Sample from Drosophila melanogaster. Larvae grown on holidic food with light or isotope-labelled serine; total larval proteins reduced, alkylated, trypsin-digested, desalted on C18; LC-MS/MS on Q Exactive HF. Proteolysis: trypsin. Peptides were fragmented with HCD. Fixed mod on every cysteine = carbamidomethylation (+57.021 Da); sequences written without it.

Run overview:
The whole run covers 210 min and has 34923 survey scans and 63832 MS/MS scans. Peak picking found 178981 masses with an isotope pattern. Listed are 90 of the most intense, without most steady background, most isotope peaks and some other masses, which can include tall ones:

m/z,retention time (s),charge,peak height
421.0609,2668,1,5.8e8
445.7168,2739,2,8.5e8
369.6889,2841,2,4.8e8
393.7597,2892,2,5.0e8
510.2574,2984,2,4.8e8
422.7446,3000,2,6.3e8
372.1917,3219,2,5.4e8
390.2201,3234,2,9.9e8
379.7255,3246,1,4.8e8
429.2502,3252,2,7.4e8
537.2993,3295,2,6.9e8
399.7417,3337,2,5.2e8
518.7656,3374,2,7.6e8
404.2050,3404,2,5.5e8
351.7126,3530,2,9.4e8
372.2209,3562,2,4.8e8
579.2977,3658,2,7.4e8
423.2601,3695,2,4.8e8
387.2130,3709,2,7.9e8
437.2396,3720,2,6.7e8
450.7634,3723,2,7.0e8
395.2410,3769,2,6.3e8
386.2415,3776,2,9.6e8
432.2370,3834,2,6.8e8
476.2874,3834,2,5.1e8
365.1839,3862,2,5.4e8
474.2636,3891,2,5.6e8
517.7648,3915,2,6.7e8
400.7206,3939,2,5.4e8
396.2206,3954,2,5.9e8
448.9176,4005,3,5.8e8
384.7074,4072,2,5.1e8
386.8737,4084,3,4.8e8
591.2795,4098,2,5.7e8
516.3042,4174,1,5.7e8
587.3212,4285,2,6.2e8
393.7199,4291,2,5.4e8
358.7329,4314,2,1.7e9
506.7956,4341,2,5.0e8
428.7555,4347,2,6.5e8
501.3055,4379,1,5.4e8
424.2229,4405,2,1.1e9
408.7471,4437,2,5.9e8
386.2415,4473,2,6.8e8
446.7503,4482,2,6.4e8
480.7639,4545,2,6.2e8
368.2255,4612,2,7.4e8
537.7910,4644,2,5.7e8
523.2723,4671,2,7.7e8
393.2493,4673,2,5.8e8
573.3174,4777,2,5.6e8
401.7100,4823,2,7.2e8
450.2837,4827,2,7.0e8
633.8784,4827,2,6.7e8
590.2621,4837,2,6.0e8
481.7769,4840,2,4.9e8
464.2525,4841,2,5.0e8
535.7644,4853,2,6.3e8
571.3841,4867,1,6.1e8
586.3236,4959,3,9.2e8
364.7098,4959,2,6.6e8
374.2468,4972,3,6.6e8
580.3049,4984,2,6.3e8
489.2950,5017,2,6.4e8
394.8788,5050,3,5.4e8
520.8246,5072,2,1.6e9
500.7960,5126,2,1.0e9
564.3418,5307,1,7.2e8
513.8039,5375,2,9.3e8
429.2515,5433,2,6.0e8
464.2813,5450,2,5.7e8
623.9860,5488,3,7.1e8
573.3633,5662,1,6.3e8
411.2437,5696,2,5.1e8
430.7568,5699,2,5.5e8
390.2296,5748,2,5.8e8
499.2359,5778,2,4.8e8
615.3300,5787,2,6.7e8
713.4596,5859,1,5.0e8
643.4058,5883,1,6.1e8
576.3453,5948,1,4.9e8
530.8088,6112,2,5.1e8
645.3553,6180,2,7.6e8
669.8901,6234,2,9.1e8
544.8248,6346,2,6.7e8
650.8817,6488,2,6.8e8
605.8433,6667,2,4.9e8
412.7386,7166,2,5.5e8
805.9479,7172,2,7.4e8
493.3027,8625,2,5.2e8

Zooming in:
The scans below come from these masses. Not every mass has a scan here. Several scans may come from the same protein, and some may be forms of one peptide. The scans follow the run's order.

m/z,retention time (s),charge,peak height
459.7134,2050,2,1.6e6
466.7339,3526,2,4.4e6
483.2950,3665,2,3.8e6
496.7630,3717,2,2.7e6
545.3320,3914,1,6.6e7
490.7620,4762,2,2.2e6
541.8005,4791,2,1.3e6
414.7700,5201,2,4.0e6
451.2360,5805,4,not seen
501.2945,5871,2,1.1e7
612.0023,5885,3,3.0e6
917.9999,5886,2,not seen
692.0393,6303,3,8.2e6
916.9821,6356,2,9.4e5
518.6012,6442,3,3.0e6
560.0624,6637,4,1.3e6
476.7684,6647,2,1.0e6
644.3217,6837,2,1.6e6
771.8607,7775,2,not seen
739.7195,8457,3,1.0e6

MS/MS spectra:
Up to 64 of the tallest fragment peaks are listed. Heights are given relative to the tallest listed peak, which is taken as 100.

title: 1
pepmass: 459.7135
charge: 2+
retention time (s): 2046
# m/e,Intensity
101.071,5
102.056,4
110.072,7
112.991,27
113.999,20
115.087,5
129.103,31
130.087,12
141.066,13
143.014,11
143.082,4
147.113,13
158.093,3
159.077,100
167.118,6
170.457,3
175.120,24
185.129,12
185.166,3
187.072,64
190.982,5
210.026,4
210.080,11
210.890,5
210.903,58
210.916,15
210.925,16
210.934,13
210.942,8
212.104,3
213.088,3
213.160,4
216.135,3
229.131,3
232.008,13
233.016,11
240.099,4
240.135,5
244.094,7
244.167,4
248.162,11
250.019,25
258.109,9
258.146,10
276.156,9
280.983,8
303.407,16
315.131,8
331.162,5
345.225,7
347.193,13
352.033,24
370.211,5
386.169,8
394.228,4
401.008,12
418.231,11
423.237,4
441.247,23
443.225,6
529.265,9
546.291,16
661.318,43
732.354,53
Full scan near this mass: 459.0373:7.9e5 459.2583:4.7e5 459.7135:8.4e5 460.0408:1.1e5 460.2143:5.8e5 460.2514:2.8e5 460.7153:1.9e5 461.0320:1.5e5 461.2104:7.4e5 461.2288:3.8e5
First choice: DAADQAAEK
Confidence: 0.99
Next best: n/a
From: Ubiquinone biosynthesis protein COQ9, mitochondrial (Coq9, Q8MKN0)
Fragment assignments: 159.077 a2; 187.072 b2; 732.354 y7; 661.318 y6; 129.103 y1-H2O; 546.291 y5; 147.113 y1; 347.193 y3; 130.087 y1-NH3; 418.231 y4; 258.146 y2-H2O; 258.109 b3; 276.156 y2; 529.265 y5-NH3; 315.131 internal-ADQ; 386.169 internal-AADQ; 244.094 internal-DQ; 331.162 y6++; 115.087 internal-AA-CO; 101.071 imm. Q; 143.082 internal-AA; 240.099 b3-H2O; 102.056 imm. E

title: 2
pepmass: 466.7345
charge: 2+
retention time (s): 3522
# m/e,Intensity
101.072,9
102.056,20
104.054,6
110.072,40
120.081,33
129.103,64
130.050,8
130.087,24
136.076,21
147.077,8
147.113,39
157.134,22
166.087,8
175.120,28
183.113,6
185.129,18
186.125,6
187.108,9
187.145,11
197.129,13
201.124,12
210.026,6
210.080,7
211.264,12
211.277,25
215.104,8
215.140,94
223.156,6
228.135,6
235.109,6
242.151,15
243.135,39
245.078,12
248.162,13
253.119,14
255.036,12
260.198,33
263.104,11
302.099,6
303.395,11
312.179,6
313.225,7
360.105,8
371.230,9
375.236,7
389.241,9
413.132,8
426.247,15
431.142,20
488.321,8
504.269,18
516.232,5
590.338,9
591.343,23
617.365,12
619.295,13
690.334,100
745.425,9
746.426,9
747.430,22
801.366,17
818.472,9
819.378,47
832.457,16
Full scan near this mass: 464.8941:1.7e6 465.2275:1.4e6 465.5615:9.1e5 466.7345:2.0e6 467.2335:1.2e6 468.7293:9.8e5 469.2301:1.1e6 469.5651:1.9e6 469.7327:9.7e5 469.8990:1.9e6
First choice: LEADDELK
Confidence: 0.99
Next best: n/a
From: MIP04818p (CG14786-RA, C3KGM3)
Fragment assignments: 690.334 y6; 215.140 a2; 129.103 y1-H2O; 819.378 y7; 243.135 b2; 147.113 y1; 260.198 y2; 130.087 y1-NH3; 102.056 imm. E; 431.142 internal-EADD; 504.269 y4; 801.366 y7-H2O; 619.295 y5; 389.241 y3; 371.230 y3-H2O; 360.105 internal-DDE; 302.099 internal-ADD

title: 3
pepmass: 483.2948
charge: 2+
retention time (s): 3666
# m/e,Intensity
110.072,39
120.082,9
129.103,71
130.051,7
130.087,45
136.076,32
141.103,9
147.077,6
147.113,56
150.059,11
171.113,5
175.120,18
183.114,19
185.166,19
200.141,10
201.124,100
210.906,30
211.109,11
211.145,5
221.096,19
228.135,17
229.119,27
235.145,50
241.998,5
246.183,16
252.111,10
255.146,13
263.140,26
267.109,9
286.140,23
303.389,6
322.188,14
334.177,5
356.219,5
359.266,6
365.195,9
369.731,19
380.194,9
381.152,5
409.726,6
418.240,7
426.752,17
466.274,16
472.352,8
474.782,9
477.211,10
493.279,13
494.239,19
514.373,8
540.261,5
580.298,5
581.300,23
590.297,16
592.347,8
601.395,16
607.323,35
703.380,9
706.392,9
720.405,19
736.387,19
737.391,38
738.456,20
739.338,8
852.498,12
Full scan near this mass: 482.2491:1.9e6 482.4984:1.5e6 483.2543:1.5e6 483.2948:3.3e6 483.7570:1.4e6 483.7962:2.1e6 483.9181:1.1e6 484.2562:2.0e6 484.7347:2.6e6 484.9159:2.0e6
First choice: INHELLVK
Confidence: 0.99
Next best: n/a
From: MIP04818p (CG14786-RA, C3KGM3)
Fragment assignments: 129.103 y1-H2O; 147.113 y1; 130.087 y1-NH3; 110.072 imm. H; 607.323 b5; 738.456 y6; 494.239 b4; 369.731 y6++; 720.405 b6; 426.752 y7++; 228.135 b2; 590.297 b5-NH3; 601.395 y5; 246.183 y2; 493.279 internal-HELL; 852.498 y7; 211.109 b2-NH3; 200.141 a2; 477.211 b4-NH3; 474.782 parent-NH3++; 380.194 internal-HEL; 703.380 b6-NH3; 365.195 b3; 472.352 y4; 418.240 y7-NH3++; 359.266 y3; 356.219 internal-ELL; 381.152 internal-NHE

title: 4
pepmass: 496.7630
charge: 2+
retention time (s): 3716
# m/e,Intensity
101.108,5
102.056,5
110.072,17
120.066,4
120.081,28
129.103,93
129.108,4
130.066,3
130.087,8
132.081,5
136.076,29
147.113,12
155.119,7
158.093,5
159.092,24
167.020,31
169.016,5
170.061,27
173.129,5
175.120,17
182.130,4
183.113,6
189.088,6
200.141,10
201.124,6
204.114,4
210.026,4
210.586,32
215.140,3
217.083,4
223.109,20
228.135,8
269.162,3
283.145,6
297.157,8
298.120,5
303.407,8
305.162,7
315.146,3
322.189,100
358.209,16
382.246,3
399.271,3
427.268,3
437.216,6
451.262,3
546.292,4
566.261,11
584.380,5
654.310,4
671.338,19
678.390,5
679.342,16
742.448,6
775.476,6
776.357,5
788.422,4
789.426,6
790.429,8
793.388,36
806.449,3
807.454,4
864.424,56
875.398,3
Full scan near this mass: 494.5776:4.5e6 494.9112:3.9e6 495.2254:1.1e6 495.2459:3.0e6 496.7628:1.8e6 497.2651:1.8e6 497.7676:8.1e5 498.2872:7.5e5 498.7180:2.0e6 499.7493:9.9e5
First choice: KANLEDFR
Confidence: 0.99
Next best: n/a
From: Ubiquinone biosynthesis protein COQ9, mitochondrial (Coq9, Q8MKN0)
Fragment assignments: 322.189 y2; 864.424 y7; 793.388 y6; 120.081 imm. F; 671.338 b6; 175.120 y1; 679.342 y5; 566.261 y4; 200.141 b2; 228.135 internal-NL; 297.157 b3-NH3; 305.162 y2-NH3; 437.216 y3; 183.113 b2-NH3; 158.093 y1-NH3; 101.108 a1; 776.357 y6-NH3; 102.056 imm. E; 654.310 b6-NH3; 182.130 b2-H2O; 427.268 b4; 399.271 a4

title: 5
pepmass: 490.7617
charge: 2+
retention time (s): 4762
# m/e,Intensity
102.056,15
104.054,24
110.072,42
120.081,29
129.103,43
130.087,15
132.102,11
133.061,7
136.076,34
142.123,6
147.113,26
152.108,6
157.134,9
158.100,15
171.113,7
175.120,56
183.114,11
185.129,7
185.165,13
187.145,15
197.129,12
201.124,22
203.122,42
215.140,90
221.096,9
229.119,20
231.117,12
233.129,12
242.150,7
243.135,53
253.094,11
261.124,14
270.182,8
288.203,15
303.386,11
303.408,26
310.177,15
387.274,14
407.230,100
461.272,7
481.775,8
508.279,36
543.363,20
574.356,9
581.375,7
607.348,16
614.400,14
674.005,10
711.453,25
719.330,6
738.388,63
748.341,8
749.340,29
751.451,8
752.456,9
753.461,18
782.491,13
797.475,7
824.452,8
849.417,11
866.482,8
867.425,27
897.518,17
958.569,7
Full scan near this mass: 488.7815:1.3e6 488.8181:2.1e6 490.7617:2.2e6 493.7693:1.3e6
First choice: LEMVTPYK
Confidence: 0.99
Next best: n/a
From: Ubiquinone biosynthesis protein COQ9, mitochondrial (Coq9, Q8MKN0)
Fragment assignments: 407.230 y3; 215.140 a2; 738.388 y6; 243.135 b2; 129.103 y1-H2O; 508.279 y4; 136.076 imm. Y; 867.425 y7; 147.113 y1; 104.054 imm. M; 607.348 y5; 130.087 y1-NH3; 102.056 imm. E; 310.177 y2; 849.417 y7-H2O

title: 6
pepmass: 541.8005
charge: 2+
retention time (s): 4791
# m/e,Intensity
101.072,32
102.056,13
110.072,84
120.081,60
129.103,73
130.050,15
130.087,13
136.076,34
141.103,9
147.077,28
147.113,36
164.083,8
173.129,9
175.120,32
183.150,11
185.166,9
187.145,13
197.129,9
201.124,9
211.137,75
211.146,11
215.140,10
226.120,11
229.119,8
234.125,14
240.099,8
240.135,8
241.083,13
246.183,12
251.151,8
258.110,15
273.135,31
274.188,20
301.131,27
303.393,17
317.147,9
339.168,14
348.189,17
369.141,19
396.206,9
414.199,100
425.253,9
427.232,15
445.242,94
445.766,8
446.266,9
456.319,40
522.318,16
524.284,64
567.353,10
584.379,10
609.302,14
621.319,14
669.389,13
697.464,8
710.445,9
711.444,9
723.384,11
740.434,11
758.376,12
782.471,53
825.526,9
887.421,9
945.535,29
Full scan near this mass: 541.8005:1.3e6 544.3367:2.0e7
First choice: HYLFPHLR
Confidence: 0.98
Next best: n/a
From: MIP04818p (CG14786-RA, C3KGM3)
Fragment assignments: 110.072 imm. H; 120.081 imm. F; 782.471 y6; 136.076 imm. Y; 175.120 y1; 273.135 a2; 945.535 y7; 301.131 b2; 522.318 y4; 669.389 y5; 396.206 b3-H2O

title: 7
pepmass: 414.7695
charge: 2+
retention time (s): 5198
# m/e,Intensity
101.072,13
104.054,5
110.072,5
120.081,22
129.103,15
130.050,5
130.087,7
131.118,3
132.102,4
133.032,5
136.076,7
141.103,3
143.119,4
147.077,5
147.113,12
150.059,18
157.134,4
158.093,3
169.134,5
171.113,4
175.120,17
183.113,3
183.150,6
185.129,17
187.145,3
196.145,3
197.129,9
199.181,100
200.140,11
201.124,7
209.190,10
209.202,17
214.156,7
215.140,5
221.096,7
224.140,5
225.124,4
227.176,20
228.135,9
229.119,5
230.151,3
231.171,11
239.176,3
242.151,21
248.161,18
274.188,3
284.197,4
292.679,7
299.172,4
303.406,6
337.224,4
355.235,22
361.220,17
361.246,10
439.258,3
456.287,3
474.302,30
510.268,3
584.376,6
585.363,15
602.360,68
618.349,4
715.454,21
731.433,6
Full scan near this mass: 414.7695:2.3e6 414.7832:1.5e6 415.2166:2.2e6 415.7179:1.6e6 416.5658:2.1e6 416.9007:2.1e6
First choice: LLQLSVR
Confidence: 0.95
Next best: n/a
From: MIP04818p (CG14786-RA, C3KGM3)
Fragment assignments: 199.181 a2; 602.360 y5; 474.302 y4; 355.235 b3; 715.454 y6; 242.151 internal-LQ; 227.176 b2; 175.120 y1; 361.220 y3; 101.072 imm. Q; 292.679 y5-H2O++; 214.156 internal-LQ-CO; 201.124 internal-LS; 337.224 b3-H2O; 183.113 internal-LS-H2O; 158.093 y1-NH3; 274.188 y2

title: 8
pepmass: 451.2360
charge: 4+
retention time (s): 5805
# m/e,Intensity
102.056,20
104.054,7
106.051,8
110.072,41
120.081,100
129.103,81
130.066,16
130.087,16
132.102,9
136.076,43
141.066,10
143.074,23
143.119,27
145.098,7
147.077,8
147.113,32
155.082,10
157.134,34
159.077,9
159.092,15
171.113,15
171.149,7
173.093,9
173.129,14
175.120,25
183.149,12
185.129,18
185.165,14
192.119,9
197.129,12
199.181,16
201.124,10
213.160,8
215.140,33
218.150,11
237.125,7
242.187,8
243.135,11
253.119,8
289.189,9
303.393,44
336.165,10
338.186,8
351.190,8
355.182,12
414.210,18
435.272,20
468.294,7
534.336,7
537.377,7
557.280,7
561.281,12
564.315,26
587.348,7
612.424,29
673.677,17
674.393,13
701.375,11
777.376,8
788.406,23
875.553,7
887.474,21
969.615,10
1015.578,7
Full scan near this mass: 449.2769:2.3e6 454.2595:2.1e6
First choice: LEADDELKVSHEFLR at M+1
Confidence: 0.99
Next best: n/a
From: MIP04818p (CG14786-RA, C3KGM3)
Fragment assignments: 120.081 imm. F; 110.072 imm. H; 215.140 a2; 564.315 y4; 175.120 y1; 788.406 y6; 887.474 y7; 102.056 imm. E; 435.272 y3; 243.135 b2; 701.375 y5; 351.190 y5++; 1015.578 y8

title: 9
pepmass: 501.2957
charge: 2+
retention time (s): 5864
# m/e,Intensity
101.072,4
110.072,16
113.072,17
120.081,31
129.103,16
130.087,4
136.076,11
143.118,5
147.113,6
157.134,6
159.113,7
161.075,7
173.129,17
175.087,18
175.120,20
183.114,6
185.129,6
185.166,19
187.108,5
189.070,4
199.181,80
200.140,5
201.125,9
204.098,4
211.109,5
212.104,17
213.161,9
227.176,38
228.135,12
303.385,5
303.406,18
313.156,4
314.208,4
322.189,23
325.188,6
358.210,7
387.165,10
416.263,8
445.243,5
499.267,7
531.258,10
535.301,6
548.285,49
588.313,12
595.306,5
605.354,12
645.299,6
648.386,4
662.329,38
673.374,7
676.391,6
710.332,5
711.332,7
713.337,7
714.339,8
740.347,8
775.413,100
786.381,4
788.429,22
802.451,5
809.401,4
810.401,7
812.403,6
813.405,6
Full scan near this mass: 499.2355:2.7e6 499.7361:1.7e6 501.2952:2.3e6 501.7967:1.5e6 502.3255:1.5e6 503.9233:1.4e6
First choice: LIINPEFR
Confidence: 0.98
Next best: n/a
From: MIP04818p (CG14786-RA, C3KGM3)
Fragment assignments: 775.413 y6; 199.181 a2; 548.285 y4; 662.329 y5; 227.176 b2; 120.081 imm. F; 322.189 y2; 175.120 y1; 212.104 internal-NP; 228.135 internal-IN; 531.258 y4-NH3; 645.299 y5-NH3; 325.188 internal-INP; 200.140 internal-IN-CO

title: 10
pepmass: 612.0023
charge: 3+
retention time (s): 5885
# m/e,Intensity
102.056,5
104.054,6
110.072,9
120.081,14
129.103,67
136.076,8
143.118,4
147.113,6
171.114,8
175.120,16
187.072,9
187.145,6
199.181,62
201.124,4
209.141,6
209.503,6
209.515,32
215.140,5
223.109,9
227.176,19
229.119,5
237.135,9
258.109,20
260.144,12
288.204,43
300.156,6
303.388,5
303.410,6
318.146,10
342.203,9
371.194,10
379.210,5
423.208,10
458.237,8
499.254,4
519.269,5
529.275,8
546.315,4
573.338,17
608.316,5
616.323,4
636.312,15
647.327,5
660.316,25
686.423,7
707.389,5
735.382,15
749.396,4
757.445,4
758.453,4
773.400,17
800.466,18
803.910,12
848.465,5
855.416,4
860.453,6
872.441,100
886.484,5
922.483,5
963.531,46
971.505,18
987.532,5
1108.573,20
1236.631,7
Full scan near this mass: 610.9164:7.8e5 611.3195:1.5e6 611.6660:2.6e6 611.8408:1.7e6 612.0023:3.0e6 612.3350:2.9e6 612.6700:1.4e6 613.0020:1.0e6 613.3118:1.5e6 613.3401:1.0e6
First choice: ILDAALQHVPQQGWTR at M+1
Confidence: 0.99
Next best: n/a
From: Ubiquinone biosynthesis protein COQ9, mitochondrial (Coq9, Q8MKN0)
Fragment assignments: 872.441 y7; 199.181 a2; 258.109 internal-DAA; 1108.573 y9; 227.176 b2; 971.505 y8; 175.120 y1; 803.910 y14++; 371.194 internal-LDAA; 110.072 imm. H; 342.203 b3; 1236.631 y10; 300.156 internal-LDA; 860.453 y15++; 647.327 y5; 379.210 internal-LQH; 519.269 y4; 855.416 y7-NH3

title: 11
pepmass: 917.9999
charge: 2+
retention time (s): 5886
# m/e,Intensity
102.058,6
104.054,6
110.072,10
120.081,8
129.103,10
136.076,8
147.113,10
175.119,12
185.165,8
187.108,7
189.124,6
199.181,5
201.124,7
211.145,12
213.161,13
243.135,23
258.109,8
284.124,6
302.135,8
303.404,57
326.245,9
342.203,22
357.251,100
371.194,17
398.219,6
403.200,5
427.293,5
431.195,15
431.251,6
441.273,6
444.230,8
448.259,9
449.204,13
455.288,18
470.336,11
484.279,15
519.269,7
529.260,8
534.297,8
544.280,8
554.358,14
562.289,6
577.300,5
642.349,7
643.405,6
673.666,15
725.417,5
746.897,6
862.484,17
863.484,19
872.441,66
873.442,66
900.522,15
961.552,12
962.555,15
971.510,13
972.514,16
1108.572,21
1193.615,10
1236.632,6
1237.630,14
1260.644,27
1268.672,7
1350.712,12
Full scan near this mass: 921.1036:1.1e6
First choice: ILDAALQHVPQQGWTR at M+2
Confidence: 0.99
Next best: n/a
From: Ubiquinone biosynthesis protein COQ9, mitochondrial (Coq9, Q8MKN0)
Fragment assignments: 873.442 y7 isotope; 872.441 y7; 342.203 b3; 1108.572 y9; 863.484 b8 isotope; 371.194 internal-LDAA; 862.484 b8; 972.514 y8 isotope; 962.555 b9 isotope; 484.279 b5; 1237.630 y10 isotope; 971.510 y8; 961.552 b9; 175.119 y1; 110.072 imm. H; 258.109 internal-DAA; 519.269 y4; 1236.632 y10; 199.181 a2; 725.417 b7

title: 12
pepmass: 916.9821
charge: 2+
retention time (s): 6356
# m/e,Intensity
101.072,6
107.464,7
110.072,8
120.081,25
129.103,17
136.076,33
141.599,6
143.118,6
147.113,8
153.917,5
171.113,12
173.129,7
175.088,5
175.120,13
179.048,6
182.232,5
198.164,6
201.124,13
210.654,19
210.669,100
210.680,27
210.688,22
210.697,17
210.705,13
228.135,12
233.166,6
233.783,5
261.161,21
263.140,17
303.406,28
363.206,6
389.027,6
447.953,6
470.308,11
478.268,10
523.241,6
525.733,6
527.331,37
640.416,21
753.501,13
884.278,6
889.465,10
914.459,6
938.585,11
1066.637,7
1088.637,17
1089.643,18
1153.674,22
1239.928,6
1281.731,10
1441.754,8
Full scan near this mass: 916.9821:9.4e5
First choice: GLGYCQSQNALLGPVVR at M+1
Confidence: 0.99
Next best: n/a
From: MIP04818p (CG14786-RA, C3KGM3)
Fragment assignments: 527.331 y5; 136.076 imm. Y; 1153.674 y11; 640.416 y6; 753.501 y7; 175.120 y1; 171.113 b2; 228.135 b3; 938.585 y9; 470.308 y4; 1281.731 y12; 1441.754 y13; 1066.637 y10; 101.072 imm. Q; 143.118 a2

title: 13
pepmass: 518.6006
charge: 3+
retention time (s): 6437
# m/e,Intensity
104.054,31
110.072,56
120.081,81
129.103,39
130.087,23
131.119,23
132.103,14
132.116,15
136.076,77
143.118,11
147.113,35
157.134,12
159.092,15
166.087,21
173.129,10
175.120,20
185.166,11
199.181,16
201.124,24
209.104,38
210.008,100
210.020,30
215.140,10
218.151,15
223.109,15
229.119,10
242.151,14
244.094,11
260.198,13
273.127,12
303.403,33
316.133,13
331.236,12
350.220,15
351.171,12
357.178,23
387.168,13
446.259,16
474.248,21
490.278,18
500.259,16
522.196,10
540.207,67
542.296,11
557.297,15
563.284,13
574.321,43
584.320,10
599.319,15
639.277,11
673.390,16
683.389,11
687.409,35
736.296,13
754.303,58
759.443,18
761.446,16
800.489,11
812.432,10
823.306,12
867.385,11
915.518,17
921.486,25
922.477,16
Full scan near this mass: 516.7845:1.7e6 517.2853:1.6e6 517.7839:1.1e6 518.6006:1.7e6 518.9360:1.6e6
First choice: HATDDVDLIQDLAK
Confidence: 0.99
Next best: n/a
From: MIP04818p (CG14786-RA, C3KGM3)
Fragment assignments: 540.207 b5; 754.303 b7; 110.072 imm. H; 574.321 y5; 129.103 y1-H2O; 209.104 b2; 147.113 y1; 687.409 y6; 201.124 y2-NH3; 357.178 internal-IQD; 130.087 y1-NH3; 915.518 y8; 446.259 y4; 218.151 y2; 557.297 y5-NH3; 736.296 b7-H2O; 331.236 y3; 639.277 b6; 800.489 y7; 867.385 b8; 522.196 b5-H2O

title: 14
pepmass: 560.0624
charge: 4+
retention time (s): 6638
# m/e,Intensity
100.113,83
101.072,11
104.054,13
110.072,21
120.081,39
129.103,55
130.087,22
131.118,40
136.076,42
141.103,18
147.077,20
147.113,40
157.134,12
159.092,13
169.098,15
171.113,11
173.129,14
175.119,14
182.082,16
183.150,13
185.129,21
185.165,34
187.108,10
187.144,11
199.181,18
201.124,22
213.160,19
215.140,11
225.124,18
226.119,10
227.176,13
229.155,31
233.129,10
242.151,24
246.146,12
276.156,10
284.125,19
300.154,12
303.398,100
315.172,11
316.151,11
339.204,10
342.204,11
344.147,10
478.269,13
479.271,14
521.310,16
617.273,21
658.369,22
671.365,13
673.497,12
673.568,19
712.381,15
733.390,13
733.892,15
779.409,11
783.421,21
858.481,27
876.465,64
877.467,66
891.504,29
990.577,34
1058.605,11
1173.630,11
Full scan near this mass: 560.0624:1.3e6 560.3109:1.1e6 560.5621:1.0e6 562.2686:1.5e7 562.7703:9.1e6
First choice: MKNPQLALPADTVSLHGGFIK
Confidence: 0.99
Next best: n/a
From: MIP04818p (CG14786-RA, C3KGM3)
Fragment assignments: 129.103 y1-H2O; 147.113 y1; 120.081 imm. F; 858.481 y8; 130.087 y1-NH3; 658.369 y6; 783.421 b7; 110.072 imm. H; 284.125 internal-PAD; 521.310 y5; 712.381 b6; 733.892 b14++; 104.054 imm. M; 671.365 y13++; 300.154 b5++; 1173.630 y11; 1058.605 y10; 101.072 imm. Q; 316.151 internal-DTV; 339.204 internal-PQL

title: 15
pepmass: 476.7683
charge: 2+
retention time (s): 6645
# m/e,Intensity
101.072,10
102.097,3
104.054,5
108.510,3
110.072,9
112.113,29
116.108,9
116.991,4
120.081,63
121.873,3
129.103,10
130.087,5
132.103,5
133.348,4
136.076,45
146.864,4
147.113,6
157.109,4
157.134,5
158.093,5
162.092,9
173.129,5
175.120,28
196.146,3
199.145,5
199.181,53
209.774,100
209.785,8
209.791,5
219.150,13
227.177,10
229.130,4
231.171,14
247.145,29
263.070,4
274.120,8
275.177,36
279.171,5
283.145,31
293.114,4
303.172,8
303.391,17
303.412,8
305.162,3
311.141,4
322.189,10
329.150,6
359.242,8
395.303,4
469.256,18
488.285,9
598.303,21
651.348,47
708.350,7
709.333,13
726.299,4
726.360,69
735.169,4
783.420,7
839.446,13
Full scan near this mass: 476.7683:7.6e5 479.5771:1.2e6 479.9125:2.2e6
First choice: LLQEFFR
Confidence: 0.99
Next best: n/a
From: MIP04818p (CG14786-RA, C3KGM3)
Fragment assignments: 726.360 y5; 120.081 imm. F; 199.181 a2; 175.120 y1; 598.303 y4; 469.256 y3; 839.446 y6; 709.333 y5-NH3; 322.189 y2; 101.072 imm. Q; 227.177 b2; 708.350 y5-H2O; 158.093 y1-NH3; 157.109 y1-H2O; 305.162 y2-NH3

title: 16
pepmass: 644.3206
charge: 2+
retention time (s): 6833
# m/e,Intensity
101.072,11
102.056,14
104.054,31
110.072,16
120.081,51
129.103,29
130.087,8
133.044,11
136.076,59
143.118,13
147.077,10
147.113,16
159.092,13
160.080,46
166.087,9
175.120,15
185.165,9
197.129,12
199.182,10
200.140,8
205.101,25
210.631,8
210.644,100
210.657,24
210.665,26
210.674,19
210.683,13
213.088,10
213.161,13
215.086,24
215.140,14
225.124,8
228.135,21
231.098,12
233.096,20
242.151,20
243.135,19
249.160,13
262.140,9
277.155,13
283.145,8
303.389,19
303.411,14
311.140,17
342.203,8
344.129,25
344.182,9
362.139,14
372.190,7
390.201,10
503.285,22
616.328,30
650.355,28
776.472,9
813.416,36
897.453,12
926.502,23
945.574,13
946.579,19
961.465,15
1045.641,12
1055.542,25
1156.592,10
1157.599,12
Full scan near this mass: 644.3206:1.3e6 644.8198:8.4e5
First choice: MTELYFLQDK
Confidence: 0.99
Next best: n/a
From: Ubiquinone biosynthesis protein COQ9, mitochondrial (Coq9, Q8MKN0)
Fragment assignments: 136.076 imm. Y; 120.081 imm. F; 813.416 y6; 104.054 imm. M; 129.103 y1-H2O; 650.355 y5; 205.101 a2; 344.129 b3-H2O; 1055.542 y8; 215.086 b2-H2O; 926.502 y7; 503.285 y4; 233.096 b2; 147.113 y1; 362.139 b3; 102.056 imm. E; 1157.599 y9 isotope; 101.072 imm. Q; 390.201 y3; 1156.592 y9; 262.140 y2; 344.182 internal-TEL; 130.087 y1-NH3; 372.190 y3-H2O

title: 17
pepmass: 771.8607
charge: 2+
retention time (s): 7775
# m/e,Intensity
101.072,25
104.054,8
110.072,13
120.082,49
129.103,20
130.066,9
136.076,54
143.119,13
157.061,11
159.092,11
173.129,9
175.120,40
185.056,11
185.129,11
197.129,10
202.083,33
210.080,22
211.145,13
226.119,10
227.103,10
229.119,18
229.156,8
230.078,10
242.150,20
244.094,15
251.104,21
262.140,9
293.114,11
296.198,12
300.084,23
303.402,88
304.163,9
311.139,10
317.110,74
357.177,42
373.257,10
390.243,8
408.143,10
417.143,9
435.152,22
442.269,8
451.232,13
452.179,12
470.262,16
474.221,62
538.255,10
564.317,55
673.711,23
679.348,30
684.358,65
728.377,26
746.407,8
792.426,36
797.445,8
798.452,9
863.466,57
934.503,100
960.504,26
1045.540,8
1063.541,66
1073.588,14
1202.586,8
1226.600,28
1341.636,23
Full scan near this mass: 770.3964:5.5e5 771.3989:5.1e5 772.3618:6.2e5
First choice: SNDYEAALDLFER
Confidence: 0.99
Next best: n/a
From: MIP04818p (CG14786-RA, C3KGM3)
Fragment assignments: 934.503 y8; 317.110 b3; 1063.541 y9; 863.466 y7; 564.317 y4; 136.076 imm. Y; 120.082 imm. F; 175.120 y1; 792.426 y6; 202.083 b2; 679.348 y5; 1226.600 y10; 300.084 b3-NH3; 1341.636 y11; 229.119 internal-LD; 451.232 y3; 185.056 b2-NH3; 293.114 internal-YE; 185.129 internal-AL; 230.078 internal-ND; 408.143 internal-DYE; 304.163 y2; 1045.540 y9-H2O

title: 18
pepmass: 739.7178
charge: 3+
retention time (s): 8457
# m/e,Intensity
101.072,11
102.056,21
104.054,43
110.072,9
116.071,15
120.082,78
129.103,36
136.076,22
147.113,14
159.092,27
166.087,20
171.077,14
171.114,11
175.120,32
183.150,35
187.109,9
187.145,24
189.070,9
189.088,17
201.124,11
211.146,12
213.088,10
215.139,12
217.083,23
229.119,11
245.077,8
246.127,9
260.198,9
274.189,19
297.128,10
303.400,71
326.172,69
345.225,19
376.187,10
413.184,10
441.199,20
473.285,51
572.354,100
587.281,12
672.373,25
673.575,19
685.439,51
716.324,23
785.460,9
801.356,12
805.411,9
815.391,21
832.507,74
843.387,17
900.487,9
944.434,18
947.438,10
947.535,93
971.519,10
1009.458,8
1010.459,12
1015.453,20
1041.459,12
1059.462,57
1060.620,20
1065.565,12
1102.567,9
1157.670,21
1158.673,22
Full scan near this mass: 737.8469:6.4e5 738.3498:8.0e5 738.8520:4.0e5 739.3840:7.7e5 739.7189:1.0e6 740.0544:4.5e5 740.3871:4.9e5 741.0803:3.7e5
First choice: TDGGKQEVEDPLDFLVQAVR at M+1
Confidence: 0.99
Next best: n/a
From: Ubiquinone biosynthesis protein COQ9, mitochondrial (Coq9, Q8MKN0)
Fragment assignments: 572.354 y5; 947.535 y8; 120.082 imm. F; 832.507 y7; 326.172 internal-DPL; 1059.462 b10; 685.439 y6; 473.285 y4; 183.150 internal-PL-CO; 175.120 y1; 716.324 b7; 217.083 b2; 1158.673 y10 isotope; 815.391 b8; 102.056 imm. E; 1157.670 y10; 1060.620 y9; 441.199 internal-VEDP; 274.189 y2; 345.225 y3; 944.434 b9; 189.088 a2; 211.146 internal-PL; 587.281 b6; 1041.459 b10-H2O; 201.124 internal-EV-CO; 229.119 internal-EV; 171.114 internal-AV; 101.072 imm. Q; 376.187 internal-LDF; 213.088 internal-DP; 245.077 internal-ED

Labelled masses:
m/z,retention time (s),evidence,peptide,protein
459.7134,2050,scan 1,DAADQAAEK,Coq9
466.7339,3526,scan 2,LEADDELK,MIP04818p (C3KGM3)
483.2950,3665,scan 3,INHELLVK,MIP04818p (C3KGM3)
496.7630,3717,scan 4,KANLEDFR,Coq9
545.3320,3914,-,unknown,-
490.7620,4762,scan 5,LEMVTPYK,Coq9
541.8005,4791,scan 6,HYLFPHLR,MIP04818p (C3KGM3)
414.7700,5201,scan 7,LLQLSVR,MIP04818p (C3KGM3)
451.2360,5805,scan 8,LEADDELKVSHEFLR at M+1,MIP04818p (C3KGM3)
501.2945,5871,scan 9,LIINPEFR,MIP04818p (C3KGM3)
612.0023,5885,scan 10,ILDAALQHVPQQGWTR at M+1,Coq9
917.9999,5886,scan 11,ILDAALQHVPQQGWTR at M+2,Coq9
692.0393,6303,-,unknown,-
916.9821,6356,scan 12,GLGYCQSQNALLGPVVR at M+1,MIP04818p (C3KGM3)
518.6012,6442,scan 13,HATDDVDLIQDLAK,MIP04818p (C3KGM3)
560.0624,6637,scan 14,MKNPQLALPADTVSLHGGFIK,MIP04818p (C3KGM3)
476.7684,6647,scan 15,LLQEFFR,MIP04818p (C3KGM3)
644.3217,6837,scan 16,MTELYFLQDK,Coq9
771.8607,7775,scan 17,SNDYEAALDLFER,MIP04818p (C3KGM3)
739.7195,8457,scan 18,TDGGKQEVEDPLDFLVQAVR at M+1,Coq9

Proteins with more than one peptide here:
- Scans 1, 4, 5, 10, 11, 16 and 18: 6 peptides of Ubiquinone biosynthesis protein COQ9, mitochondrial (Coq9, Q8MKN0). These scans cover residues 49-56, 67-75, 113-128, 175-194, 197-204 and 260-269 of its 326 residues.
- Scans 2, 3, 6, 7, 8, 9, 12, 13, 14, 15 and 17: 11 peptides of MIP04818p (CG14786-RA, C3KGM3). These scans cover residues 403-409, 505-512, 656-669, 674-694, 725-731, 869-885, 982-997 and 1041-1068 of its 1092 residues.